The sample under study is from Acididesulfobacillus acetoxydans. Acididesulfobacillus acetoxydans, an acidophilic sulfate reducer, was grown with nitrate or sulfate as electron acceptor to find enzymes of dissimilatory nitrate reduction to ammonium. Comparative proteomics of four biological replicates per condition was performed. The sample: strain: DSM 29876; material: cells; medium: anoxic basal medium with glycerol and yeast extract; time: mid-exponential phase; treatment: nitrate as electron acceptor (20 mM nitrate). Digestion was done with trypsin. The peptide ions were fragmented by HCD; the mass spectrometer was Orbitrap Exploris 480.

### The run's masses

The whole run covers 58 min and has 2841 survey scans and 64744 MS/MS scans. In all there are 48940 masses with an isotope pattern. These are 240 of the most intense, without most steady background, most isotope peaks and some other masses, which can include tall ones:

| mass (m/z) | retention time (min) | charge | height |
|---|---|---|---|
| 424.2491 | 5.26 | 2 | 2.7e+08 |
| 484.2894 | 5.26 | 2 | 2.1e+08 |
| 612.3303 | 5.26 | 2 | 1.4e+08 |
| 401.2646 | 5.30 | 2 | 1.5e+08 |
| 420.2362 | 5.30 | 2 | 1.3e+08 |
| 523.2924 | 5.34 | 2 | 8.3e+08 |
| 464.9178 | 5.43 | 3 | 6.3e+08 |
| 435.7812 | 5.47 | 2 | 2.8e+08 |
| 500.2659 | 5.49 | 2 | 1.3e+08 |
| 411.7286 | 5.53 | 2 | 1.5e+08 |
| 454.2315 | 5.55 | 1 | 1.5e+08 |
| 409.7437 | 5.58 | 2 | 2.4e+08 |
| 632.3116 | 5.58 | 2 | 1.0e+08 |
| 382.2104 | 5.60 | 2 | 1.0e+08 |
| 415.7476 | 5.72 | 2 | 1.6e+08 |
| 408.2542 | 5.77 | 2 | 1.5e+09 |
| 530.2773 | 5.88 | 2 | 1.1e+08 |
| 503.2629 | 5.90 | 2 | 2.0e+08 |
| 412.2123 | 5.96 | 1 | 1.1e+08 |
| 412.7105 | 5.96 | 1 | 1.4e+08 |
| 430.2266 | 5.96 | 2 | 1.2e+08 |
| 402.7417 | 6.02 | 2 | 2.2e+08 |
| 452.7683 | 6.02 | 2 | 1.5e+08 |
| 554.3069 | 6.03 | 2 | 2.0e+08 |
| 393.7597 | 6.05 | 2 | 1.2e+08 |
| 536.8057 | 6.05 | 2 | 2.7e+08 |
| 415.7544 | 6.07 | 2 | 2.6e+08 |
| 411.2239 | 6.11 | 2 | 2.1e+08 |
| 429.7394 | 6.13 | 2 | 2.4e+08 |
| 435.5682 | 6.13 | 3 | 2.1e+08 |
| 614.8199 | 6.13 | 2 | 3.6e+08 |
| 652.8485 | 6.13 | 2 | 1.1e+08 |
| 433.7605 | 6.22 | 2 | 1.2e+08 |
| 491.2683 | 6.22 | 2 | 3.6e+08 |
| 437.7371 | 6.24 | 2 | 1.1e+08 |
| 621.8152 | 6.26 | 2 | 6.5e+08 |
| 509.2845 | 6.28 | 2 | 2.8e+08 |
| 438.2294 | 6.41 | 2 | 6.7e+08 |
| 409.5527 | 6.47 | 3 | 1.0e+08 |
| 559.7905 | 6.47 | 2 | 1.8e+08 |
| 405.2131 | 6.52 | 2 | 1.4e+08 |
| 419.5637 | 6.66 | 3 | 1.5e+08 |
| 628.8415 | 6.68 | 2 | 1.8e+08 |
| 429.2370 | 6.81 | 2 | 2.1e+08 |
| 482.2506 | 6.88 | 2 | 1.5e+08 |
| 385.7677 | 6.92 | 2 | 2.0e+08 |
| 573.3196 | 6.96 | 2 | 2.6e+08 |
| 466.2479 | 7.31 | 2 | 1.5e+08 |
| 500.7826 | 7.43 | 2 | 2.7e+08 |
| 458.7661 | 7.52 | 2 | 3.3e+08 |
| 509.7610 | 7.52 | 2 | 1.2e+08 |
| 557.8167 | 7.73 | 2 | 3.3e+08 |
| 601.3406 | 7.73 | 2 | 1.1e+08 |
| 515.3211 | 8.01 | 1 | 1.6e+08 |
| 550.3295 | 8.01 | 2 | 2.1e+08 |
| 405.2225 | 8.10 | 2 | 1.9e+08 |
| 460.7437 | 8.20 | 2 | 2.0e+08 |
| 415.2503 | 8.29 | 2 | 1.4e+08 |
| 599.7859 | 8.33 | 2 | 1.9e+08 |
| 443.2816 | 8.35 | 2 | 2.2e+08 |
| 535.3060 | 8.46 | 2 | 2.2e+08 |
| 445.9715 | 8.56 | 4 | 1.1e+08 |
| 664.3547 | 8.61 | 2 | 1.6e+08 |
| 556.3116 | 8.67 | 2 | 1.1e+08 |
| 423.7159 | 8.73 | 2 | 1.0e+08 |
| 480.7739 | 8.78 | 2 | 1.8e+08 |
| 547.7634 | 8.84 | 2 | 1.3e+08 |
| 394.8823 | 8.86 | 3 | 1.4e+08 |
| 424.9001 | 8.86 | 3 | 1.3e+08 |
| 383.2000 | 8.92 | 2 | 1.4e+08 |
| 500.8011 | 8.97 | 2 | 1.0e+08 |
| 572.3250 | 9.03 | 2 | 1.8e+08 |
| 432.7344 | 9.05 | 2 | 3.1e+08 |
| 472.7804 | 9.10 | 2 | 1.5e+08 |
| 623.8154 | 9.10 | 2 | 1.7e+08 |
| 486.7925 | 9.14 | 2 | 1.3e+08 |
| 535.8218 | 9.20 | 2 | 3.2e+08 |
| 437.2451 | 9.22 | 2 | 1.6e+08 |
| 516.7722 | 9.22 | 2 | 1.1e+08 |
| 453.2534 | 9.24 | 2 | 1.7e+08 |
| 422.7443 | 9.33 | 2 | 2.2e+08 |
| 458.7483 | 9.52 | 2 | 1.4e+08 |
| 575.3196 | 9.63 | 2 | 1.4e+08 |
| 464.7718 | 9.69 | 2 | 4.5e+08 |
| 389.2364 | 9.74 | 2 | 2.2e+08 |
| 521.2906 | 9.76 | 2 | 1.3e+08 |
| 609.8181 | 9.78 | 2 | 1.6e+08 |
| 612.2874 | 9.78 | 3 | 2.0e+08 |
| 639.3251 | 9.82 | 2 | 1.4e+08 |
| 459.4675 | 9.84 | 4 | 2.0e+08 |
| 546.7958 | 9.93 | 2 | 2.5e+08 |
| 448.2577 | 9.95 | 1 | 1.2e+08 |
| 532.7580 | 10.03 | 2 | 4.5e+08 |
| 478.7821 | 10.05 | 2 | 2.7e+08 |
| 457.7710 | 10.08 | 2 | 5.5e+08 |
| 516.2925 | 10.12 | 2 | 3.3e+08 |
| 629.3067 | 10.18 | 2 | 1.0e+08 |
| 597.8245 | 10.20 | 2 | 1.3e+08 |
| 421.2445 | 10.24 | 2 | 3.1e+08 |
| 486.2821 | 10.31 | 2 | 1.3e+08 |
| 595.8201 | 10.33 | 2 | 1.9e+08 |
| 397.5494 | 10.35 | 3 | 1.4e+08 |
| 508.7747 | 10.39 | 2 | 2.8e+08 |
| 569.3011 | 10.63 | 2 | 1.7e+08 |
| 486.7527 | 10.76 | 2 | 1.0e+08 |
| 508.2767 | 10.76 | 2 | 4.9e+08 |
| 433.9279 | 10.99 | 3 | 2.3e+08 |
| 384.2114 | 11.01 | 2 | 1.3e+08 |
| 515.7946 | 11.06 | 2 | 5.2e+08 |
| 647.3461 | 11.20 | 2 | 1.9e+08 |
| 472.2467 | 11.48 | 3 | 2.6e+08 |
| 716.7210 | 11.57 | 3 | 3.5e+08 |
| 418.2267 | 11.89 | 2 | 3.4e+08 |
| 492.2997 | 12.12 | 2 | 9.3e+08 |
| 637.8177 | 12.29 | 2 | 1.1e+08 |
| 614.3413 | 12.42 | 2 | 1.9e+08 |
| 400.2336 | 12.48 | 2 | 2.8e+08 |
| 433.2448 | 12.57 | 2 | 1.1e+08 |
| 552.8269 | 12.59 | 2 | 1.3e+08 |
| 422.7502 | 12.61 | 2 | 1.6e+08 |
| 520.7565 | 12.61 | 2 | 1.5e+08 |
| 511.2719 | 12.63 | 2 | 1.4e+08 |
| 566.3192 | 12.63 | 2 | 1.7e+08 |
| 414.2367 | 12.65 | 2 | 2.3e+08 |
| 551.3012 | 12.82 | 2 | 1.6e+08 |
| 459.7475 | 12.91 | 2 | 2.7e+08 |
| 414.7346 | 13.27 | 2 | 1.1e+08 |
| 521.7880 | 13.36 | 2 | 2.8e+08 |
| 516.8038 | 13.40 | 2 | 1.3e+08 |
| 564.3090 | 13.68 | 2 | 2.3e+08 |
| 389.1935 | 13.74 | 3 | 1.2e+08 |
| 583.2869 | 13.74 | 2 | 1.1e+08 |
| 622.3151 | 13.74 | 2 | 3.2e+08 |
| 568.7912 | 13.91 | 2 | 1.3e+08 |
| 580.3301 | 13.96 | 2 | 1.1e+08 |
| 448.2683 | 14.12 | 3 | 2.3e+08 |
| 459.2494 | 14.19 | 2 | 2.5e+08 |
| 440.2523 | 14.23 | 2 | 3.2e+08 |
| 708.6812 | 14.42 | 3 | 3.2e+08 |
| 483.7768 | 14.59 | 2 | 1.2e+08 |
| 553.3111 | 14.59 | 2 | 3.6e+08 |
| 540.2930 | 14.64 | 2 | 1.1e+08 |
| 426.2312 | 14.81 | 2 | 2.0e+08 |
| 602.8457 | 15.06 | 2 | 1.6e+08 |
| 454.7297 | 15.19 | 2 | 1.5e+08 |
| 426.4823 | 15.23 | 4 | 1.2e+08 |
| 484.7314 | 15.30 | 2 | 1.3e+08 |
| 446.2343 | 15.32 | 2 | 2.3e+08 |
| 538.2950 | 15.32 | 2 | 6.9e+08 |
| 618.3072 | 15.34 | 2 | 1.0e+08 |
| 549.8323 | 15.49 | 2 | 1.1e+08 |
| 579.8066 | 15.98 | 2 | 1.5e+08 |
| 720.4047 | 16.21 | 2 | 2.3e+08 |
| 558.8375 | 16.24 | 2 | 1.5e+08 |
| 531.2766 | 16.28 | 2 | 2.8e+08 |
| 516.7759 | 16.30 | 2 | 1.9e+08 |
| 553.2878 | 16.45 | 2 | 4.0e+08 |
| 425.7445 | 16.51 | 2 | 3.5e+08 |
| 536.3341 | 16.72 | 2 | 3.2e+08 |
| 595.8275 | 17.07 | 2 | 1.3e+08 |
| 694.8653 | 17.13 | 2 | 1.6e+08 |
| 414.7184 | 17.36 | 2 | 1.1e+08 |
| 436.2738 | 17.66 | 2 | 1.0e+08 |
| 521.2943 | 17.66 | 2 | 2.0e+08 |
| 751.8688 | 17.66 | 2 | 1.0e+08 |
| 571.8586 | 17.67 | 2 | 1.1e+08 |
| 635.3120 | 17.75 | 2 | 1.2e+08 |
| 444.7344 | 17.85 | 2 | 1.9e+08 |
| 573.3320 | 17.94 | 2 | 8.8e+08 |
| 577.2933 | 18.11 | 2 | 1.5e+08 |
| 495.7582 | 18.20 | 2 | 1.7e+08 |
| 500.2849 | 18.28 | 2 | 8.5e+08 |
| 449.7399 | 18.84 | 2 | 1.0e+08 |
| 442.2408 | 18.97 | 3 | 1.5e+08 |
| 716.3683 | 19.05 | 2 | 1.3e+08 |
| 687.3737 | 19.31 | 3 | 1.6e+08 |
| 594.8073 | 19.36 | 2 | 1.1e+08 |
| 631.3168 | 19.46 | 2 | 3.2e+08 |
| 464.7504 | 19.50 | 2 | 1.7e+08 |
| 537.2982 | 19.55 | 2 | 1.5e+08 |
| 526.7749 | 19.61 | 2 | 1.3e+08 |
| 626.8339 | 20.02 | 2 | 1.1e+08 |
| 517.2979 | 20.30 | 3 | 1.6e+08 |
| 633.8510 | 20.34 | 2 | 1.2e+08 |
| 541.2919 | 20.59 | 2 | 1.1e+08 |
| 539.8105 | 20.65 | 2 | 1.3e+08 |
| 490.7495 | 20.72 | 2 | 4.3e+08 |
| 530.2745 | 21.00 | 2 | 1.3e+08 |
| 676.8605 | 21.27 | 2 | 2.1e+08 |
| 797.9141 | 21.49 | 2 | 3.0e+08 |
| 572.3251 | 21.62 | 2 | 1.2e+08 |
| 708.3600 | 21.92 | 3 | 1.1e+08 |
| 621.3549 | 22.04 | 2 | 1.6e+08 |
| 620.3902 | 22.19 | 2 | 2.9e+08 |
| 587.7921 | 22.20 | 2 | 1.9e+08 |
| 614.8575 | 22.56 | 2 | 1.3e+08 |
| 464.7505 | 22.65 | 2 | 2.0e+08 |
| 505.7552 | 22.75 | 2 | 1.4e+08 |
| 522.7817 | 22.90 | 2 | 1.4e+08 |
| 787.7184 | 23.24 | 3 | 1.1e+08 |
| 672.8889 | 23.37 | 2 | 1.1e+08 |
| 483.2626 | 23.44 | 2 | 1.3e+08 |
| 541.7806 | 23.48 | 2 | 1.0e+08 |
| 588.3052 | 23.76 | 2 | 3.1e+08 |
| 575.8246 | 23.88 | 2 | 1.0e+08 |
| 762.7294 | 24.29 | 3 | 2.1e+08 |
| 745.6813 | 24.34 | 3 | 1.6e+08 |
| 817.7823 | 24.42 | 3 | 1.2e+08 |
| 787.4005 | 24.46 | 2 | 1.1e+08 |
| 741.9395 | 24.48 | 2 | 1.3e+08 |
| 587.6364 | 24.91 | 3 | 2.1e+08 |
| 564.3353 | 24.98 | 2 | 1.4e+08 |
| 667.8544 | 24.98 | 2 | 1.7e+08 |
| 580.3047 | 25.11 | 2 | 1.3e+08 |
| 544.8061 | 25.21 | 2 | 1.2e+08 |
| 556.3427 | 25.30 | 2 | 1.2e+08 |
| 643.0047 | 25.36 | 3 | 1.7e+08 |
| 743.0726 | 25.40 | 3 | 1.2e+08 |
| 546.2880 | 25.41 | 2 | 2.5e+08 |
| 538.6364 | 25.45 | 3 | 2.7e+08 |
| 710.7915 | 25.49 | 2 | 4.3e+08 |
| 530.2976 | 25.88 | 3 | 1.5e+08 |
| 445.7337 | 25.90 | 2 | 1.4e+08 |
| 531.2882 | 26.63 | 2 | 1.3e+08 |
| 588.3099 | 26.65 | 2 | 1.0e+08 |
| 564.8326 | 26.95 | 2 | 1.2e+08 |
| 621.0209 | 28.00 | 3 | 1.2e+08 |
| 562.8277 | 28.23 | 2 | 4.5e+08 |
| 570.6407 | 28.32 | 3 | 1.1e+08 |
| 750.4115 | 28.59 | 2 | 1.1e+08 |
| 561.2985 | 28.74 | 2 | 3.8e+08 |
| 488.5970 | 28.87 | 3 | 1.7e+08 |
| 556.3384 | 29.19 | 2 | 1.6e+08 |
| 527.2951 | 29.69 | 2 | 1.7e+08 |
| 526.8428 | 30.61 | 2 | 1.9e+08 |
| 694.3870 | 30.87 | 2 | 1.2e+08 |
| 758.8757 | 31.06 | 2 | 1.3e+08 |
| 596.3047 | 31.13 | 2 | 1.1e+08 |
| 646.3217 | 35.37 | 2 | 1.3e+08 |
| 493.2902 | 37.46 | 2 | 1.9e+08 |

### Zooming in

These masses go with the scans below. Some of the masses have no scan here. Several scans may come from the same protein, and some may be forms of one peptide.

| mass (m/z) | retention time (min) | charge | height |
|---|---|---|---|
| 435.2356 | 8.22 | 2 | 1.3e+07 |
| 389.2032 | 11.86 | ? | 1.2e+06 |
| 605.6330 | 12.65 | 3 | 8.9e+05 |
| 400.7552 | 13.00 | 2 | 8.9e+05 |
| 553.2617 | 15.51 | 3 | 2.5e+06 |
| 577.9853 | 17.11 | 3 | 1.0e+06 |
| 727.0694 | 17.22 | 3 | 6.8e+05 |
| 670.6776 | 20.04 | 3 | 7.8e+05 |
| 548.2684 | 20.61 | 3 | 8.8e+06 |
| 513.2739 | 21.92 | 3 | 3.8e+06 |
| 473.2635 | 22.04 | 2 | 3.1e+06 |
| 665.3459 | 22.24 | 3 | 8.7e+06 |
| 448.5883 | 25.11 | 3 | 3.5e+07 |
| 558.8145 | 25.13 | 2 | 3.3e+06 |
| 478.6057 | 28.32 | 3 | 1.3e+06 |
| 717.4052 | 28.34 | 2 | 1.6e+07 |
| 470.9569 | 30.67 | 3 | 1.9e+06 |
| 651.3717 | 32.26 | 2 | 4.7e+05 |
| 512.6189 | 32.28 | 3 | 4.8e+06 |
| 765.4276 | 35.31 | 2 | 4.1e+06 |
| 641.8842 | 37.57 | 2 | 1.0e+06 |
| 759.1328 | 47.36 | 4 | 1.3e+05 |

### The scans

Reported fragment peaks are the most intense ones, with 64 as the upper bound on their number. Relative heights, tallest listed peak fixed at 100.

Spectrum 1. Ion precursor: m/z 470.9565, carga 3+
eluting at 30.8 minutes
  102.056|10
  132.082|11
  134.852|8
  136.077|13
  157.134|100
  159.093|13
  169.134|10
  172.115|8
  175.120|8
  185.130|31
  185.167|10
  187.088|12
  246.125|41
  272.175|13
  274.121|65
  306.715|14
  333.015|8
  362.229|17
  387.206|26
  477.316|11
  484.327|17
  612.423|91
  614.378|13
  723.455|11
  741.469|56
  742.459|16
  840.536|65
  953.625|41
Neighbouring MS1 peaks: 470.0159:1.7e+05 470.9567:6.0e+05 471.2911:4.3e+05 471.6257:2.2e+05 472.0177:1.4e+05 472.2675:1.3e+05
Identified fragments:
imm. E: 102.06
a2+: 157.13
imm. W: 159.09
b2+: 185.13
internal SW-CO: 246.13
internal SW: 274.12
y5++: 306.72
y6-H2O++: 362.23
internal LSW: 387.21
y8++: 477.32
y5+: 612.42
y6-H2O+: 723.46
y6+: 741.47
y7+: 840.54
y8+: 953.63
Possible peptides:
* ALSWLVEPVLRK	strong, 90%

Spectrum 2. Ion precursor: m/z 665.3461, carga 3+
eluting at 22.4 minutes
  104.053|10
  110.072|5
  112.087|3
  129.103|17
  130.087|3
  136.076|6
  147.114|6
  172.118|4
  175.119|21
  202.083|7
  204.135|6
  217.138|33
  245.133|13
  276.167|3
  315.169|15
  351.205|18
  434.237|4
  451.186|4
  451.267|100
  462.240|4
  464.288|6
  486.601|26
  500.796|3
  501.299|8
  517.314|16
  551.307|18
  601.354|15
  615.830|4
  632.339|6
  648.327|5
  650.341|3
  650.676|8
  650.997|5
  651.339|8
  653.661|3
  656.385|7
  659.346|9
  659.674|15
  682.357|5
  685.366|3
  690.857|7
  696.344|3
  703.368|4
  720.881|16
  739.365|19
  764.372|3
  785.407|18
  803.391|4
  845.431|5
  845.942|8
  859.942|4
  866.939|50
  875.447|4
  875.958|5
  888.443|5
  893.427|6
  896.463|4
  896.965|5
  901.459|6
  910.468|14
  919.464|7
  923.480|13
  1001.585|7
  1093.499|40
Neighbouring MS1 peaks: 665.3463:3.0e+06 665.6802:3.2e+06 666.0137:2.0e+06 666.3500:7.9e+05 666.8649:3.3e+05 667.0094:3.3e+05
Identified fragments:
imm. M: 104.05
imm. R-NH3: 112.09
imm. Y: 136.08
y1+: 175.12
a2+: 217.14
b2+: 245.13
y2+: 276.17
y7++: 451.27
y4+: 517.31
y9++: 551.31
y10++: 615.83
y5+: 632.34
p-H2O+++: 659.35
p-NH3+++: 659.67
y11-NH3++: 685.37
y12-NH3++: 720.88
b12++: 739.37
b6+: 764.37
y13-NH3++: 785.41
b13++: 803.39
b14++: 859.94
y14-NH3++: 866.94
y14++: 875.45
b7+: 893.43
b15-H2O++: 901.46
b15++: 910.47
y15-NH3++: 923.48
b9+: 1093.50
Possible peptides:
* MLYEAREAELRDQLTR	very strong, 99%

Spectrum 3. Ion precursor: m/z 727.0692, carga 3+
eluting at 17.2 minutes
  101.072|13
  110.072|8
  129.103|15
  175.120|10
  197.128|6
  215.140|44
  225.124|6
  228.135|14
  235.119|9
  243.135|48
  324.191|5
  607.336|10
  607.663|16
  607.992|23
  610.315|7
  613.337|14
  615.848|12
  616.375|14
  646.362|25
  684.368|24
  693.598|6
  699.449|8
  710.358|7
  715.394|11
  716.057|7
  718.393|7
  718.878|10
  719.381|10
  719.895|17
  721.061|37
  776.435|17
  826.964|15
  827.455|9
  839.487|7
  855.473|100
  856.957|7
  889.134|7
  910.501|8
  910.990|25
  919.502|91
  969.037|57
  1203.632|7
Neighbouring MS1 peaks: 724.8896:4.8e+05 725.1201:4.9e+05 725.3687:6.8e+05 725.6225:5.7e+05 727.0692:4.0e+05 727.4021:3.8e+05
Identified fragments:
imm. Q: 101.07
imm. H: 110.07
y1+: 175.12
a2+: 215.14
b2-H2O+: 225.12
internal VQ: 228.14
b2+: 243.14
b3-H2O+: 324.19
y10-NH3++: 607.34
b6-H2O+: 610.32
y16+++: 613.34
y10++: 615.85
y5+: 616.38
y17+++: 646.36
y11++: 684.37
y12++: 719.90
p-H2O+++: 721.06
y13++: 776.44
y14++: 826.96
y15++: 855.47
y16-H2O++: 910.50
b16++: 910.99
y16++: 919.50
y17++: 969.04
Possible peptides:
* ELVQGTLAHRTEIDEKLAR	very strong, 99%

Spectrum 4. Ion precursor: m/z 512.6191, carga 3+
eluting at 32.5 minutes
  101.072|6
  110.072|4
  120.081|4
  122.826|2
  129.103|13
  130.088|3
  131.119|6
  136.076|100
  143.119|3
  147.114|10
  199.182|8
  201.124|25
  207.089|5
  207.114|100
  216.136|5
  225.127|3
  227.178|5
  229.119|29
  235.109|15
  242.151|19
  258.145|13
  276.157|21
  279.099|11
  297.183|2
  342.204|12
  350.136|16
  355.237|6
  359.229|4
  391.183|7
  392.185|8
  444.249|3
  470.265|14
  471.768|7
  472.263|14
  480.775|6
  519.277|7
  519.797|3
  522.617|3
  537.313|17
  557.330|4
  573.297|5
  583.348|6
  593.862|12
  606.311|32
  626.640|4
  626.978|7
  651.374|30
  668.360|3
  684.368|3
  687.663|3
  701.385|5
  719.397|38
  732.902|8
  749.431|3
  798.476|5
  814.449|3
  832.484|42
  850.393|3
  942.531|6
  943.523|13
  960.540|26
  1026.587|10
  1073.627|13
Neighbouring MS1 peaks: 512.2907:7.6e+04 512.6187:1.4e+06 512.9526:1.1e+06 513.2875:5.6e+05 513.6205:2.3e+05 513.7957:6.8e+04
Identified fragments:
imm. Q: 101.07
y1-H2O+: 129.10
y1-NH3+: 130.09
imm. Y: 136.08
y1+: 147.11
internal LL-CO: 199.18
internal IS: 201.12
a2+: 207.11
internal SK: 216.14
internal LL: 227.18
internal DL: 229.12
b2+: 235.11
internal LQ: 242.15
y2-H2O+: 258.15
y2+: 276.16
internal YD: 279.10
internal DLL: 342.20
b3+: 350.14
internal LLQ: 355.24
y3+: 391.18
internal YDL: 392.19
internal ISKD: 444.25
internal DLLQ: 470.27
y8-H2O++: 471.77
y8-NH3++: 472.26
y8++: 480.78
y4+: 519.28
y9++: 537.31
y10++: 593.86
y5+: 606.31
y11++: 651.37
y6-H2O+: 701.39
y6+: 719.40
y12++: 732.90
y7+: 832.48
y8-H2O+: 942.53
y8-NH3+: 943.52
y8+: 960.54
y9+: 1073.63
Possible peptides:
* AYDLLQIISKDEK	very strong, 99%

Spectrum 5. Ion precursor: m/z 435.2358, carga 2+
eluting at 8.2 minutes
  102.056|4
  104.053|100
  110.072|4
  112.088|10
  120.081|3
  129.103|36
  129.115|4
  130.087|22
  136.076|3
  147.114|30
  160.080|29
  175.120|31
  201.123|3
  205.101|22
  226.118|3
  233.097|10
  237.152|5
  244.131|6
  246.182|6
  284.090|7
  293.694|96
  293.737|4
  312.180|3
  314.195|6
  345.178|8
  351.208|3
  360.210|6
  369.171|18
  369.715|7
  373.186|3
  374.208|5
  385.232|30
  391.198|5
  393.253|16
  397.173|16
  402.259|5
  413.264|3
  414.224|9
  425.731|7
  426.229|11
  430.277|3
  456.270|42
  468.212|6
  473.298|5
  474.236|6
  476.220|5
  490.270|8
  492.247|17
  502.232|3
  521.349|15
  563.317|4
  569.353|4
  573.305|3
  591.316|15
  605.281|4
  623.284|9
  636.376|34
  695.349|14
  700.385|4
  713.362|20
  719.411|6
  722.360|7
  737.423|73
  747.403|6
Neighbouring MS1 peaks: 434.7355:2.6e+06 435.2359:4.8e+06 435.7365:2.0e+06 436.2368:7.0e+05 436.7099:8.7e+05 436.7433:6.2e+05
Identified fragments:
imm. M: 104.05
imm. F: 120.08
y1-H2O+: 129.10
y1-NH3+: 130.09
y1+: 147.11
a2+: 205.10
b2+: 233.10
internal DK: 244.13
y2+: 246.18
internal TDK: 345.18
y6-H2O++: 360.21
internal DKF: 391.20
y3+: 393.25
p-H2O++: 425.73
p-H2O++ M+1: 426.23
b4+: 476.22
internal DKFV: 490.27
internal TDKF: 492.25
y4+: 521.35
b5-H2O+: 605.28
b5+: 623.28
y5+: 636.38
y6-H2O+: 719.41
b6+: 722.36
y6+: 737.42
Possible peptides:
* MTDKFVK via the M+1 peak	strong, 85%
* something unlisted	very weak, 15%
Looks chimeric with: [-17.0265]-QGDLAARR (2+, m/z 435.23): y1+ 175.12, b3+ 284.09, b4+ 397.17, y3+ 402.26, b5+ 468.21, y4+ 473.30, b7+ 695.35

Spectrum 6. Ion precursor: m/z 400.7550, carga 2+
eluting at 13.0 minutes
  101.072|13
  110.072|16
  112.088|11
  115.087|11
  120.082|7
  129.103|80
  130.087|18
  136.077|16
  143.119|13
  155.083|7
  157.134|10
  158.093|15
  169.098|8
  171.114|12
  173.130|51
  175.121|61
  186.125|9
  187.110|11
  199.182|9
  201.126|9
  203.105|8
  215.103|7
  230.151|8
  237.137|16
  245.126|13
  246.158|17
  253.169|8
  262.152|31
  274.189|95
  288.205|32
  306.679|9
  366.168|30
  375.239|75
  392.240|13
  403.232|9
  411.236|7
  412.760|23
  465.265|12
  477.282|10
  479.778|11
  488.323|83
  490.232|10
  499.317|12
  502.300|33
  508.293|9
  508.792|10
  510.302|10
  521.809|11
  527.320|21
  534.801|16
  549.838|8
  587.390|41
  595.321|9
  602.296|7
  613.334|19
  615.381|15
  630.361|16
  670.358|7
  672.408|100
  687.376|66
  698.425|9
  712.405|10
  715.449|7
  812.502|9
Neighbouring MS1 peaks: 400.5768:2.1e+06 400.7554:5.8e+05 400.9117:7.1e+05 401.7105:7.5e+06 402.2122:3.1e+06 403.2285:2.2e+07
Identified fragments:
imm. R-NH3: 112.09
y1-NH3+: 158.09
b2-NH3+: 169.10
y1+: 175.12
b2+: 186.13
y2+: 274.19
p-NH3++: 392.24
y4+: 502.30
b5+: 527.32
y5+: 615.38
y6+: 672.41
Possible peptides:
* KGILDVR	strong, 85%
* something unlisted	very weak, 15%
Looks chimeric with: TTKGPQVLLSR (3+, m/z 400.58): b2+ 203.11, y2+ 262.15, y3+ 375.24, y4+ 488.32, y5+ 587.39, b6+ 613.33, b7+ 712.41, y6+ 715.45, y7+ 812.50

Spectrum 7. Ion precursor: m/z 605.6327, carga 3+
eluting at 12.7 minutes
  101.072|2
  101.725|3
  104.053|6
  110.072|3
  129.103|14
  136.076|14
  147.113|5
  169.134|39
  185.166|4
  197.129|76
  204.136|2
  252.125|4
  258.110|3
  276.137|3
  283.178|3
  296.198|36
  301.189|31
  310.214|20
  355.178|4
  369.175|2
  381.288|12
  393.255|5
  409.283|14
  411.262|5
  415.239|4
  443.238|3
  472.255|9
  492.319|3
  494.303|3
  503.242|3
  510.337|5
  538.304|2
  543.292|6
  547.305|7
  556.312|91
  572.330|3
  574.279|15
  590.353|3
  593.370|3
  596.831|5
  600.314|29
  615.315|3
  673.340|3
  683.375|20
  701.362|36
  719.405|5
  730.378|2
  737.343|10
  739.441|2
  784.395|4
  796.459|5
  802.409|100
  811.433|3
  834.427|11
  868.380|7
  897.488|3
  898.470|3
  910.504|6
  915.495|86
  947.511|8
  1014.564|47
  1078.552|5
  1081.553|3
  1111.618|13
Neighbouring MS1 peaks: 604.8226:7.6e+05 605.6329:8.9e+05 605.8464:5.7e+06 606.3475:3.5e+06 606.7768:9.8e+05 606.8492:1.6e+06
Identified fragments:
imm. Q: 101.07
imm. M: 104.05
y1-H2O+: 129.10
imm. Y: 136.08
y1+: 147.11
b4++: 252.13
b6++: 369.18
b4+: 503.24
b5+: 574.28
y5+: 590.35
b6-CH4SO+: 673.34
y6+: 719.41
b6+: 737.34
y7+: 834.43
b7+: 868.38
y8+: 947.51
y9+: 1078.55
Possible peptides:
* RQAM[+15.9949]AYMLDEDTVKK	strong, 90%

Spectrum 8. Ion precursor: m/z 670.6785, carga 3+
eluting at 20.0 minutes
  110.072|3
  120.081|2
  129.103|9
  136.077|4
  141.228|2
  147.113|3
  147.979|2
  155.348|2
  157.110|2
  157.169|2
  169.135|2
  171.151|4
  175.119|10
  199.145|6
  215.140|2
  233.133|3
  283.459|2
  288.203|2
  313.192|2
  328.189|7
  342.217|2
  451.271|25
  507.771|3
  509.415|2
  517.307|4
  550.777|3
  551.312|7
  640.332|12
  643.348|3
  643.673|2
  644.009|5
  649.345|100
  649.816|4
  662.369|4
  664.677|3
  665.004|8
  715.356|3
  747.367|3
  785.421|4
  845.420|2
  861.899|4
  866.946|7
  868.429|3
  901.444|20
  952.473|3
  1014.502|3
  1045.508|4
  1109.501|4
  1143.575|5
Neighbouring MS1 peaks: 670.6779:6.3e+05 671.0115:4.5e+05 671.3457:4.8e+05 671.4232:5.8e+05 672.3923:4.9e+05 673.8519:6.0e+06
Against scan 2, the neutral mass is about 16.00 Da heavier. Recurring here: scan 2's y1+, y4+, y7++ and y9++. Moved by the same mass, divided by the ion's charge: scan 2's b9+ to 1109.50, b12++ to 747.37.
Identified fragments:
imm. Y: 136.08
y1-H2O+: 157.11
y1+: 175.12
a2+: 233.13
y7++: 451.27
y4+: 517.31
y9++: 551.31
p-CH4SO+++: 649.35
p-H2O+++: 664.68
p-NH3+++: 665.00
b12++: 747.37
y13-NH3++: 785.42
b7-CH4SO+: 845.42
y14-NH3++: 866.95
b9-CH4SO+: 1045.51
b9+: 1109.50
Possible peptides:
* M[+15.9949]LYEAREAELRDQLTR	strong, 90%

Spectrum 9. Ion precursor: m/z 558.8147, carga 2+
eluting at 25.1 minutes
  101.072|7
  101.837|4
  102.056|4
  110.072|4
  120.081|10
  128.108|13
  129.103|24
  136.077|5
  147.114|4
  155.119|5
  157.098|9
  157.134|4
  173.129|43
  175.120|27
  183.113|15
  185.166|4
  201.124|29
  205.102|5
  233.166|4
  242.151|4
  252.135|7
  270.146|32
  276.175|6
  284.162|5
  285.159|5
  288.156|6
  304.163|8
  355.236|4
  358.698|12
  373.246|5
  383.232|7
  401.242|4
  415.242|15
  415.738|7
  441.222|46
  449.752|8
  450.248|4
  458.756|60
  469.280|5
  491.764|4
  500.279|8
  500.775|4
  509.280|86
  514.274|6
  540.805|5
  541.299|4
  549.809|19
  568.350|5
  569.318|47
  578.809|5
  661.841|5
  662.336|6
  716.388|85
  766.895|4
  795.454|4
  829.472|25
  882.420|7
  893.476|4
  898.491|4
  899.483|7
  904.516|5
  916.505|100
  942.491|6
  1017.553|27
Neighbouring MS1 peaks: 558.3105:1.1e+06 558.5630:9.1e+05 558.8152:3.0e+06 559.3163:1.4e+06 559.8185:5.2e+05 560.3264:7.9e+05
Identified fragments:
imm. E: 102.06
imm. H: 110.07
imm. F: 120.08
a2+: 173.13
y1+: 175.12
b2-H2O+: 183.11
b2+: 201.12
b3-H2O+: 270.15
internal FK: 276.18
b3+: 288.16
y2+: 304.16
y5++: 358.70
a4+: 373.25
b4-H2O+: 383.23
b4+: 401.24
y6++: 415.24
y3+: 441.22
y7-H2O++: 449.75
y7++: 458.76
y8-H2O++: 500.28
y8++: 509.28
p-H2O++: 549.81
y4+: 569.32
y5+: 716.39
b7-H2O+: 795.45
y6+: 829.47
y7-H2O+: 898.49
y7-NH3+: 899.48
y7+: 916.51
y8+: 1017.55
Possible peptides:
* VTSLFKHER	very strong, 99%

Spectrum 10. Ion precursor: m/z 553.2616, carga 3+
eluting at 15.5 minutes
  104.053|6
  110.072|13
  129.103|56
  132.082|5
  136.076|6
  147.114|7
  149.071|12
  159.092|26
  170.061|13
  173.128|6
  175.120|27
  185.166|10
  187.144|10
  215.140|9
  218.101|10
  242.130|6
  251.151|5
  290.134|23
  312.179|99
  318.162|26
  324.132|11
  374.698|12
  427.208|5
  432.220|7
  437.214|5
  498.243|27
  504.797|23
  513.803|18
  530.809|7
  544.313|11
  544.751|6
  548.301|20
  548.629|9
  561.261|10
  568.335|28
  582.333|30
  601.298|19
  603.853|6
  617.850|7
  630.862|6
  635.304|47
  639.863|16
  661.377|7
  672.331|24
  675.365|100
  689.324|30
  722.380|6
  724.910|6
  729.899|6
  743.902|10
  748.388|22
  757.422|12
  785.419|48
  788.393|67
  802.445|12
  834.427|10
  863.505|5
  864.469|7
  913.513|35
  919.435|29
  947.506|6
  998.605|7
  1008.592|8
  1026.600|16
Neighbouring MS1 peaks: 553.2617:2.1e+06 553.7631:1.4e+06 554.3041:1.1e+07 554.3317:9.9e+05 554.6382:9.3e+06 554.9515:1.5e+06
Relative to scan 7, the neutral mass is about 157.11 Da lighter. The peaks in common include that scan's y1+, y7+ and y8+.
Identified fragments:
imm. M: 104.05
y1-H2O+: 129.10
imm. Y: 136.08
y1+: 147.11
y7+: 834.43
y8+: 947.51
Possible peptides:
* [-17.0265]-QAM[+15.9949]AYM[+15.9949]LDEDTVKK	weak, 60%
* something unlisted	weak, 40%

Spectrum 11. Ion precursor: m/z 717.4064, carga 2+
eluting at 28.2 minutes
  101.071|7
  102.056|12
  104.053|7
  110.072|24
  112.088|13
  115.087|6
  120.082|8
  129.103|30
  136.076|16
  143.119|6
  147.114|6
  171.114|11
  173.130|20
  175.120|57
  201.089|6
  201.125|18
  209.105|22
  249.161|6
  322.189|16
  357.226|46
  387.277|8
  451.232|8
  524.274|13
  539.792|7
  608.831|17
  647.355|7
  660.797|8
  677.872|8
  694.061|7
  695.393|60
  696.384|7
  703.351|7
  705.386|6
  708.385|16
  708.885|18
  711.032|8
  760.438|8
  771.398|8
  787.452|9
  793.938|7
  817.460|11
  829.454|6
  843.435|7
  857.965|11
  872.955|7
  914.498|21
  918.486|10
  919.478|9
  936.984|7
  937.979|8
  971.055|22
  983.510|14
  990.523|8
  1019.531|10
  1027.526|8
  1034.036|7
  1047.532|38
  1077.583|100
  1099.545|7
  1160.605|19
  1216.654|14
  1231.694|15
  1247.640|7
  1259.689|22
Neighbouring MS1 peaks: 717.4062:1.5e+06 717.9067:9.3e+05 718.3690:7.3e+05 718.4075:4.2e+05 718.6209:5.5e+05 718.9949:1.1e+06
Identified fragments:
imm. E: 102.06
imm. M: 104.05
imm. R-NH3: 112.09
imm. Y: 136.08
internal GL-CO: 143.12
internal GL: 171.11
a2+: 173.13
y1+: 175.12
b2+: 201.13
b3+: 357.23
y3+: 387.28
b8-NH3++: 451.23
b9++: 524.27
y10-NH3++: 608.83
y5+: 647.36
p-H2O++: 708.39
p-NH3++: 708.89
y6+: 760.44
b7+: 787.45
y7+: 817.46
b8+: 918.49
b9+: 1047.53
y9+: 1077.58
b10+: 1160.61
y10-NH3+: 1216.65
a11+: 1231.69
b11+: 1259.69
Possible peptides:
* TVRPYGLMELVR	very strong, 99%

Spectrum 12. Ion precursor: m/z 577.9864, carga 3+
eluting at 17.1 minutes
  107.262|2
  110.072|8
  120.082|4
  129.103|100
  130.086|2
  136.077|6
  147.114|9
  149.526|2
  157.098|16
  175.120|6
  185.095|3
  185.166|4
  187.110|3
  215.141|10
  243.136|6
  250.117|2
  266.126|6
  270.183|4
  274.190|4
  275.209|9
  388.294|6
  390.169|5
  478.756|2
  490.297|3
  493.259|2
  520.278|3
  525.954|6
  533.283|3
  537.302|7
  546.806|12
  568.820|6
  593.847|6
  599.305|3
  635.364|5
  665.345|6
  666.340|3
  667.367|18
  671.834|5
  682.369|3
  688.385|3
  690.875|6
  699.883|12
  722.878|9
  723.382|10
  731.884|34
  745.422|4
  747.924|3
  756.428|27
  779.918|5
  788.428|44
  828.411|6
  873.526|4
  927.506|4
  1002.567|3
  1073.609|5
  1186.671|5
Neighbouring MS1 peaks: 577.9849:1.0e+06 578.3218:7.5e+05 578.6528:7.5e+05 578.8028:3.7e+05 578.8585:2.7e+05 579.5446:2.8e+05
Identified fragments:
a2+: 129.10
y1-NH3+: 130.09
y1+: 147.11
b2+: 157.10
internal IE-CO: 215.14
internal IE: 243.14
b3+: 270.18
y2+: 275.21
y3+: 388.29
internal IEM[+15.9949]: 390.17
y13+++: 525.95
y9++: 537.30
y10++: 593.85
y11-CH4SO++: 635.36
y11++: 667.37
y12-CH4SO++: 699.88
y12-H2O++: 722.88
y12-NH3++: 723.38
y12++: 731.88
y6+: 745.42
y13-CH4SO++: 756.43
y13-NH3++: 779.92
y13++: 788.43
y7+: 873.53
y8+: 1002.57
y9+: 1073.61
y10+: 1186.67
Possible peptides:
* GVIEM[+15.9949]LAEKNQDIKK	very strong, 99%

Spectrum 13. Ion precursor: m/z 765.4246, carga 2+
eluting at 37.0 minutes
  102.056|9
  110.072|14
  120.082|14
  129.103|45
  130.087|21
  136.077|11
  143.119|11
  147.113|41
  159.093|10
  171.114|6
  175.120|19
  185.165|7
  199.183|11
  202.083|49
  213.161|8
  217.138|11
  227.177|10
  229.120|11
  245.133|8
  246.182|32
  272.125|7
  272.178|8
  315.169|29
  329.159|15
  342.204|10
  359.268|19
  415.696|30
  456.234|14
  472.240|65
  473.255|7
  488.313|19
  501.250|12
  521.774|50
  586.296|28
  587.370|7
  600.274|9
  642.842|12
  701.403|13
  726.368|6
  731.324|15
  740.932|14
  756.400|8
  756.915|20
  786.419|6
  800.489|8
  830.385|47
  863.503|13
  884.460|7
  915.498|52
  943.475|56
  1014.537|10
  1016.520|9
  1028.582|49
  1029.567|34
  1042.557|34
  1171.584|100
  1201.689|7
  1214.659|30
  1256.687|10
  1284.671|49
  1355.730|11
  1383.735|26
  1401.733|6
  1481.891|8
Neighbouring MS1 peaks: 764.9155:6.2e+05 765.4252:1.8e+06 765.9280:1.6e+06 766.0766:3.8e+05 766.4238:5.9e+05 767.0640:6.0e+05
Identified fragments:
imm. E: 102.06
y1-H2O+: 129.10
y1-NH3+: 130.09
y1+: 147.11
internal VL-CO: 185.17
internal VL: 213.16
internal VE: 229.12
y2+: 246.18
internal AAE: 272.13
b3+: 329.16
internal LVE: 342.20
y3+: 359.27
b8++: 415.70
b9++: 472.24
y4+: 488.31
b10++: 521.77
b11++: 586.30
y5+: 587.37
b6+: 600.27
b12++: 642.84
b7+: 731.32
p-NH3++: 756.92
b8+: 830.39
b9+: 943.48
b10+: 1042.56
b11+: 1171.58
y11+: 1201.69
b12+: 1284.67
y13-H2O+: 1355.73
b13+: 1383.74
Possible peptides:
* RGDAAEMVLVELVK	very strong, 99%

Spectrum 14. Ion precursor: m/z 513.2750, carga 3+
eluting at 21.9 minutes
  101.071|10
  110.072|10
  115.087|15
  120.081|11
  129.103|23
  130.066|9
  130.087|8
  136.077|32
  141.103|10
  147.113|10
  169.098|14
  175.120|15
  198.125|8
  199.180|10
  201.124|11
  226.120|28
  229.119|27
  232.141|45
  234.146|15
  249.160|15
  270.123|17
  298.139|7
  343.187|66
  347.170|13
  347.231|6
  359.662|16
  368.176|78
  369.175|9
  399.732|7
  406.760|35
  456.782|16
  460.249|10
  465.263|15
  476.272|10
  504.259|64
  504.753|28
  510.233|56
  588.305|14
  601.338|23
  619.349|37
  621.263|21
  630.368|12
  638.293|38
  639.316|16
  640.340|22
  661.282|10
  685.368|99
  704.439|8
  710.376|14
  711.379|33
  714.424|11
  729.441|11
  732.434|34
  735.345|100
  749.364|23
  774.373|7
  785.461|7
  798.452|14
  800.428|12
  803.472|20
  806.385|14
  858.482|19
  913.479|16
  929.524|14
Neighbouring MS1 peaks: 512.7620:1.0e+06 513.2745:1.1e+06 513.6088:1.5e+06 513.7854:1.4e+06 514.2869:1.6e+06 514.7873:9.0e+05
Identified fragments:
imm. Q: 101.07
imm. F: 120.08
imm. Y: 136.08
internal AP-CO: 141.10
internal AP: 169.10
y1+: 175.12
internal PQ-CO: 198.13
internal PQ: 226.12
y2+: 232.14
y3+: 347.17
y6-NH3++: 359.66
y6++: 368.18
y4+: 510.23
b5-H2O+: 601.34
b5+: 619.35
y5-NH3+: 621.26
y5+: 638.29
a6+: 704.44
b6-H2O+: 714.42
b6+: 732.43
y6+: 735.35
b7-H2O+: 785.46
b7+: 803.47
y7+: 806.39
Possible peptides:
* KLFETIAPQYDGR	very strong, 99%

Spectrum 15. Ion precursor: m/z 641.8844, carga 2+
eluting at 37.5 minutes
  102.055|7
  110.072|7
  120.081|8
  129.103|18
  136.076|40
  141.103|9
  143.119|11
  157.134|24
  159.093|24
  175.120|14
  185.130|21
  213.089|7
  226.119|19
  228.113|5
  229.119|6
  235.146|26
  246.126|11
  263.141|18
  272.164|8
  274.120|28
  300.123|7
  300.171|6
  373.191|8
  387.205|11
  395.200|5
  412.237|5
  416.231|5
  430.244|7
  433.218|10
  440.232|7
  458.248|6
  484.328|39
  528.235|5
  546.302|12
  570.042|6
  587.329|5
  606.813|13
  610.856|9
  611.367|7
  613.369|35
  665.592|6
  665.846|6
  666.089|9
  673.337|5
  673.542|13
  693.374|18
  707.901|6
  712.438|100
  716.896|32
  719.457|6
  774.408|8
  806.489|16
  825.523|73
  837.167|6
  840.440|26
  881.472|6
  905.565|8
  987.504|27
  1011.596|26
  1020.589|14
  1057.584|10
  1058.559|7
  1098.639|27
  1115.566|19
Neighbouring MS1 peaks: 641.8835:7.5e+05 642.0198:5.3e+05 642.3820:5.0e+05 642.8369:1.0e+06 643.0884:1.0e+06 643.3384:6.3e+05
Relative to scan 1, the neutral mass is about 128.09 Da lighter. Shared peaks include that scan's b2+. Shifted by that mass: scan 1's y5+ to 484.33 (y4+ here), y6+ to 613.37 (y5+ here), y7+ to 712.44 (y6+ here), y8+ to 825.52 (y7+ here).
Identified fragments:
imm. E: 102.06
a2+: 157.13
imm. W: 159.09
y1+: 175.12
b2+: 185.13
internal VE: 229.12
internal SW-CO: 246.13
b3+: 272.16
internal SW: 274.12
internal WL: 300.17
internal LSW: 387.21
b4-H2O+: 440.23
b4+: 458.25
y4+: 484.33
y5+: 613.37
y6+: 712.44
y7+: 825.52
y8+: 1011.60
y9+: 1098.64
Possible peptides:
* ALSWLVEPVLR	very strong, 99%
Looks chimeric with: VYIDPDSLDVSFKVIGR (3+, m/z 641.68): b2+ 263.14, y6+ 719.46, y7+ 806.49, y8+ 905.57, y9+ 1020.59

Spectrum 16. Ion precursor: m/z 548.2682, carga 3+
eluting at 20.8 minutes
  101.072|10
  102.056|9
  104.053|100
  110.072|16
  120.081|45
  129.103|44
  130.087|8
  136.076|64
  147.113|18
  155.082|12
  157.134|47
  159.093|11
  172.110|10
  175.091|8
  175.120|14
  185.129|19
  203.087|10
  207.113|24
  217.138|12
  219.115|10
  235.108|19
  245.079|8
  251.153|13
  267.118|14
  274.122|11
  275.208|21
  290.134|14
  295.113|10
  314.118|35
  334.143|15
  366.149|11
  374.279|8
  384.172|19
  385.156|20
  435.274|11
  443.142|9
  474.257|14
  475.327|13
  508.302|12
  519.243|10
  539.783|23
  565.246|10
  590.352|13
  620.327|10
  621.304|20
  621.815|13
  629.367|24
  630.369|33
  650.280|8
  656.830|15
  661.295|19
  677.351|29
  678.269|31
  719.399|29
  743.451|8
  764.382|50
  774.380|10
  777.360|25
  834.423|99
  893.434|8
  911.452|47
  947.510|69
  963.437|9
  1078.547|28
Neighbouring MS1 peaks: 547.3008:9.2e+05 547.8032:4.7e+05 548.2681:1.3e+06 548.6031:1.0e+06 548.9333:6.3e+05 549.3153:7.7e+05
Compared with scan 7, this peptide measures about 172.09 Da lighter. Recurring here: that scan's y1+, y5+, y6+, y7+, y8+ and y9+. Moved by the same mass: scan 7's b6+ to 565.25 (b5+ here).
Identified fragments:
a1+: 101.07
imm. E: 102.06
imm. M: 104.05
y1-H2O+: 129.10
y1-NH3+: 130.09
imm. Y: 136.08
y1+: 147.11
a2+: 172.11
internal AM-CO: 175.09
internal AM: 203.09
internal AY-CO: 207.11
internal AY: 235.11
internal DE: 245.08
internal YM-CO: 267.12
internal AMA: 274.12
y2+: 275.21
internal YM: 295.11
b3-NH3+: 314.12
internal MAY: 366.15
y3+: 374.28
b4-H2O+: 384.17
b4-NH3+: 385.16
y8++: 474.26
y4+: 475.33
y9++: 539.78
b5+: 565.25
y5+: 590.35
y10++: 621.30
y11++: 656.83
b6-H2O+: 678.27
y6+: 719.40
y7+: 834.42
y8+: 947.51
y9+: 1078.55
Possible peptides:
* QAMAYMLDEDTVKK	very strong, 99%

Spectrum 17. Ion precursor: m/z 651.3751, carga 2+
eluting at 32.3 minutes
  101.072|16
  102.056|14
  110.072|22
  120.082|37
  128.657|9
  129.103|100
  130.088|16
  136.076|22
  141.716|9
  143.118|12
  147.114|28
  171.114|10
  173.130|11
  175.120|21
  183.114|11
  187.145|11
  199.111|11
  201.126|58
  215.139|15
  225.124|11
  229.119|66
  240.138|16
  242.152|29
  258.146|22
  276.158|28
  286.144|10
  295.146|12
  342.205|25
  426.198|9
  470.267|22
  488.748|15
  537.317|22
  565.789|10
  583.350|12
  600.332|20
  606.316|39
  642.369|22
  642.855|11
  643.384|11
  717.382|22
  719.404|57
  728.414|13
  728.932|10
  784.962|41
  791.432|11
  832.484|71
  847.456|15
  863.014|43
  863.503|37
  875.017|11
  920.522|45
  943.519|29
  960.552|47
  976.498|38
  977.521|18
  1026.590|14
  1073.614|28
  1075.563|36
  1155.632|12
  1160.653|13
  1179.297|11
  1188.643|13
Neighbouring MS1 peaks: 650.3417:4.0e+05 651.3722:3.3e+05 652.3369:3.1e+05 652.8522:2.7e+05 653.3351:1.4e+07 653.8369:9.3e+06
Against scan 4, the neutral mass is about 234.10 Da lighter. The two peak together, so the shorter may have broken off the longer in the ion source. Shared peaks include that scan's y1+, y2+, y5+, y6+, y7+, y8+ and y9++.
Identified fragments:
imm. Q: 101.07
imm. E: 102.06
y1-H2O+: 129.10
y1-NH3+: 130.09
y1+: 147.11
a2+: 201.13
b2+: 229.12
internal LQ: 242.15
y2-H2O+: 258.15
y2+: 276.16
y5-NH3++: 295.15
b3+: 342.21
b4+: 470.27
y9++: 537.32
b5+: 583.35
y5+: 606.32
p-H2O++: 642.37
p-NH3++: 642.86
y6+: 719.40
y7+: 832.48
y8-NH3+: 943.52
y8+: 960.55
b9+: 1026.59
b10+: 1155.63
Possible peptides:
* DLLQIISKDEK	very strong, 99%

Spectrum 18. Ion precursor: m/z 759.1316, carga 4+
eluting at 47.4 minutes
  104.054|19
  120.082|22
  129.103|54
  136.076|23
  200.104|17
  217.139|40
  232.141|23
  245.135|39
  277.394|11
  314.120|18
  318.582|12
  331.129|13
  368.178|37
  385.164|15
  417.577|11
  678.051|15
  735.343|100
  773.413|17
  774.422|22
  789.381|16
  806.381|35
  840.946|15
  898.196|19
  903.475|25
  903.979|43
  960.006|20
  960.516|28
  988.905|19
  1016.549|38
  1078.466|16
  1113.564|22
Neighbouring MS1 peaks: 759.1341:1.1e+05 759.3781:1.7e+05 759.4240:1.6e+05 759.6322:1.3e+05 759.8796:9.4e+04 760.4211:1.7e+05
Relative to scan 14, the neutral mass is about 1495.69 Da heavier. Shared peaks include that scan's y2+, y6+, y6++ and y7+.
Identified fragments:
imm. M: 104.05
imm. F: 120.08
imm. Y: 136.08
b2+: 200.10
y2+: 232.14
b3-NH3+: 314.12
y6++: 368.18
y6+: 735.34
y7+: 806.38
Possible peptides:
* QAMAYMLDEDTVKKLFETIAPQYDGR	weak, 60%
* something unlisted	weak, 40%

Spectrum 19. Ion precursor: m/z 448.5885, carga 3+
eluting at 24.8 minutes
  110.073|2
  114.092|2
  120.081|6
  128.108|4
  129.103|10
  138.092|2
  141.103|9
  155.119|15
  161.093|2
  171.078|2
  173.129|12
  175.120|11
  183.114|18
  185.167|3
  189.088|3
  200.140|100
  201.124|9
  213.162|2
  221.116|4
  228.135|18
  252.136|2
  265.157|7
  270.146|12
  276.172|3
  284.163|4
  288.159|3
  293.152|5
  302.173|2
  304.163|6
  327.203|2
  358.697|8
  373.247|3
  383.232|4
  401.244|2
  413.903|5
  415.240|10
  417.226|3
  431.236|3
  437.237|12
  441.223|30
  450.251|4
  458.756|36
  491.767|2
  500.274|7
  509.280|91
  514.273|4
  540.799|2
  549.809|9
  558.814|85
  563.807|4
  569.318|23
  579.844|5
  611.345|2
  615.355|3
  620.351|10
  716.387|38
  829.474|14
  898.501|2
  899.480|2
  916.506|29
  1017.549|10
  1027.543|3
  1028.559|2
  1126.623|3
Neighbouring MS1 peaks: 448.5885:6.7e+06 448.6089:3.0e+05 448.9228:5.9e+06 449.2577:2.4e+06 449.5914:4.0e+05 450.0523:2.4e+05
Relative to scan 9, the neutral mass is about 227.13 Da heavier. The two peak together, so the shorter may have broken off the longer in the ion source. Recurring here: scan 9's y5+, y5++, y6+, y6++, y7+, y7++, y8+ and y8++.
Identified fragments:
imm. H: 110.07
imm. F: 120.08
internal TS-CO: 161.09
internal TS-H2O: 171.08
internal VT-CO: 173.13
y1+: 175.12
internal VT-H2O: 183.11
internal IV-CO: 185.17
internal TS: 189.09
a2+: 200.14
internal VT: 201.12
internal IV: 213.16
y3++: 221.12
b2+: 228.14
internal VTS-H2O: 270.15
internal FK: 276.17
internal TSL-H2O: 284.16
internal VTS: 288.16
internal TSL: 302.17
y2+: 304.16
b3+: 327.20
y5++: 358.70
internal IVTS: 401.24
y6++: 415.24
y3+: 441.22
y7++: 458.76
y8-H2O++: 500.27
y8++: 509.28
y9-H2O++: 549.81
y9++: 558.81
y4+: 569.32
b6-NH3+: 611.35
y10++: 615.36
y5+: 716.39
y6+: 829.47
y7-H2O+: 898.50
y7-NH3+: 899.48
y7+: 916.51
y8+: 1017.55
Possible peptides:
* NIVTSLFKHER	very strong, 99%

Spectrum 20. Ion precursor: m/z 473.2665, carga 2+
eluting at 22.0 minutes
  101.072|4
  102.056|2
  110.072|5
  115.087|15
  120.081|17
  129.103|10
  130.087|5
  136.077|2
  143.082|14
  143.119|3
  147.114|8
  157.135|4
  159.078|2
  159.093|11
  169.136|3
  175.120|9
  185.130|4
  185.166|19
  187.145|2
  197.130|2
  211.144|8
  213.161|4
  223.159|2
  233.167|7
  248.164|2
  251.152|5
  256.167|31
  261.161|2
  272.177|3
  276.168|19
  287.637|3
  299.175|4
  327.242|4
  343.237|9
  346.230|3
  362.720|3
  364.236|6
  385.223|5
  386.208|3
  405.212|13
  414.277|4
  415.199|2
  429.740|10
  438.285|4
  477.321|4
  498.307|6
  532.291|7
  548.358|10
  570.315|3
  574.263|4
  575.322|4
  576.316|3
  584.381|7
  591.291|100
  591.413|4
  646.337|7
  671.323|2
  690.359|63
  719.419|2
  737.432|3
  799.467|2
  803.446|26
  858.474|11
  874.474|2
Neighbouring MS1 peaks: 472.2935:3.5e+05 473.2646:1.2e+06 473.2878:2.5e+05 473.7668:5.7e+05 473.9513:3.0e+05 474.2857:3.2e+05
Identified fragments:
imm. E: 102.06
a2+: 115.09
b2+: 143.08
internal AL-CO: 157.14
imm. W: 159.09
y1+: 175.12
internal AL: 185.13
internal LV-CO: 185.17
internal LV: 213.16
b3+: 256.17
y2+: 276.17
y4-NH3++: 287.64
y3+: 405.21
internal VWE: 415.20
y4-NH3+: 574.26
y4+: 591.29
y5+: 690.36
y6+: 803.45
y7+: 874.47
Possible peptides:
* AALVWETR	very strong, 99%
Looks chimeric with: HLIIAAGGTGLAPVK (3+, m/z 473.29): y1+ 147.11, b2+ 251.15, y3+ 343.24, b3+ 364.24, b4+ 477.32, b5+ 548.36, y6+ 584.38, y9+ 799.47

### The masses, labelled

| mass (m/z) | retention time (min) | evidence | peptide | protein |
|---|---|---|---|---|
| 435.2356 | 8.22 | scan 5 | MTDKFVK via the M+1 peak | frr |
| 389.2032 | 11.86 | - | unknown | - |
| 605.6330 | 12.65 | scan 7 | RQAM[+15.9949]AYMLDEDTVKK | rplQ |
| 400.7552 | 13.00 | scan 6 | KGILDVR | PD-(D/E)XK nuclease family transposase (A0A8S0X265) |
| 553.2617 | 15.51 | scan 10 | [-17.0265]-QAM[+15.9949]AYM[+15.9949]LDEDTVKK (uncertain) | rplQ, if the peptide is right |
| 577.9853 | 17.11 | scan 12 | GVIEM[+15.9949]LAEKNQDIKK | PD-(D/E)XK nuclease family transposase (A0A8S0X265) |
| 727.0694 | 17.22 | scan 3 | ELVQGTLAHRTEIDEKLAR | nusB |
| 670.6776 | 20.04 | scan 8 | M[+15.9949]LYEAREAELRDQLTR | PD-(D/E)XK nuclease family transposase (A0A8S0X265) |
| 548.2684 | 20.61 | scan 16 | QAMAYMLDEDTVKK | rplQ |
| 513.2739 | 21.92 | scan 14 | KLFETIAPQYDGR | rplQ |
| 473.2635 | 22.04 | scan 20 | AALVWETR | Xanthine and CO dehydrogenases maturation factor, XdhC/CoxF (A0A8S0Y391) |
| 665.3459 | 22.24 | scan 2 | MLYEAREAELRDQLTR | PD-(D/E)XK nuclease family transposase (A0A8S0X265) |
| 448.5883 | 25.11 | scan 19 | NIVTSLFKHER | rplQ |
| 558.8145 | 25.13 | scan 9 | VTSLFKHER | rplQ |
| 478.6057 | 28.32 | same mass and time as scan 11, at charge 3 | TVRPYGLMELVR | Acetolactate synthase small subunit (A0A8S0Y360) |
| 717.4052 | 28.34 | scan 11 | TVRPYGLMELVR | Acetolactate synthase small subunit (A0A8S0Y360) |
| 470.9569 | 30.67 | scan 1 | ALSWLVEPVLRK | Xanthine and CO dehydrogenases maturation factor, XdhC/CoxF (A0A8S0Y391) |
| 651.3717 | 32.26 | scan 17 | DLLQIISKDEK | PD-(D/E)XK nuclease family transposase (A0A8S0X265) |
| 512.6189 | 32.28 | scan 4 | AYDLLQIISKDEK | PD-(D/E)XK nuclease family transposase (A0A8S0X265) |
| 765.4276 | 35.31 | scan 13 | RGDAAEMVLVELVK | rplQ |
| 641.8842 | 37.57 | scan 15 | ALSWLVEPVLR | Xanthine and CO dehydrogenases maturation factor, XdhC/CoxF (A0A8S0Y391) |
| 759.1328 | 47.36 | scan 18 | QAMAYMLDEDTVKKLFETIAPQYDGR (uncertain) | rplQ, if the peptide is right |

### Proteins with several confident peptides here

- Scans 1, 15 and 20: 3 peptides of Xanthine and CO dehydrogenases maturation factor, XdhC/CoxF (DEACI_2474, A0A8S0Y391). These scans cover residues 170-189 of its 351 residues.
- Scans 2, 4, 6, 8, 12 and 17: 5 peptides of PD-(D/E)XK nuclease family transposase (DEACI_2145, A0A8S0X265). These scans cover residues 86-92, 212-239 and 242-257 of its 344 residues.
- Scans 7, 9, 13, 14, 16 and 19: 6 peptides of Large ribosomal subunit protein bL17 (rplQ, A0A8S0W6V1). These scans cover residues 19-29, 60-86 and 100-113 of its 113 residues. Scans 10 and 18 may belong here too.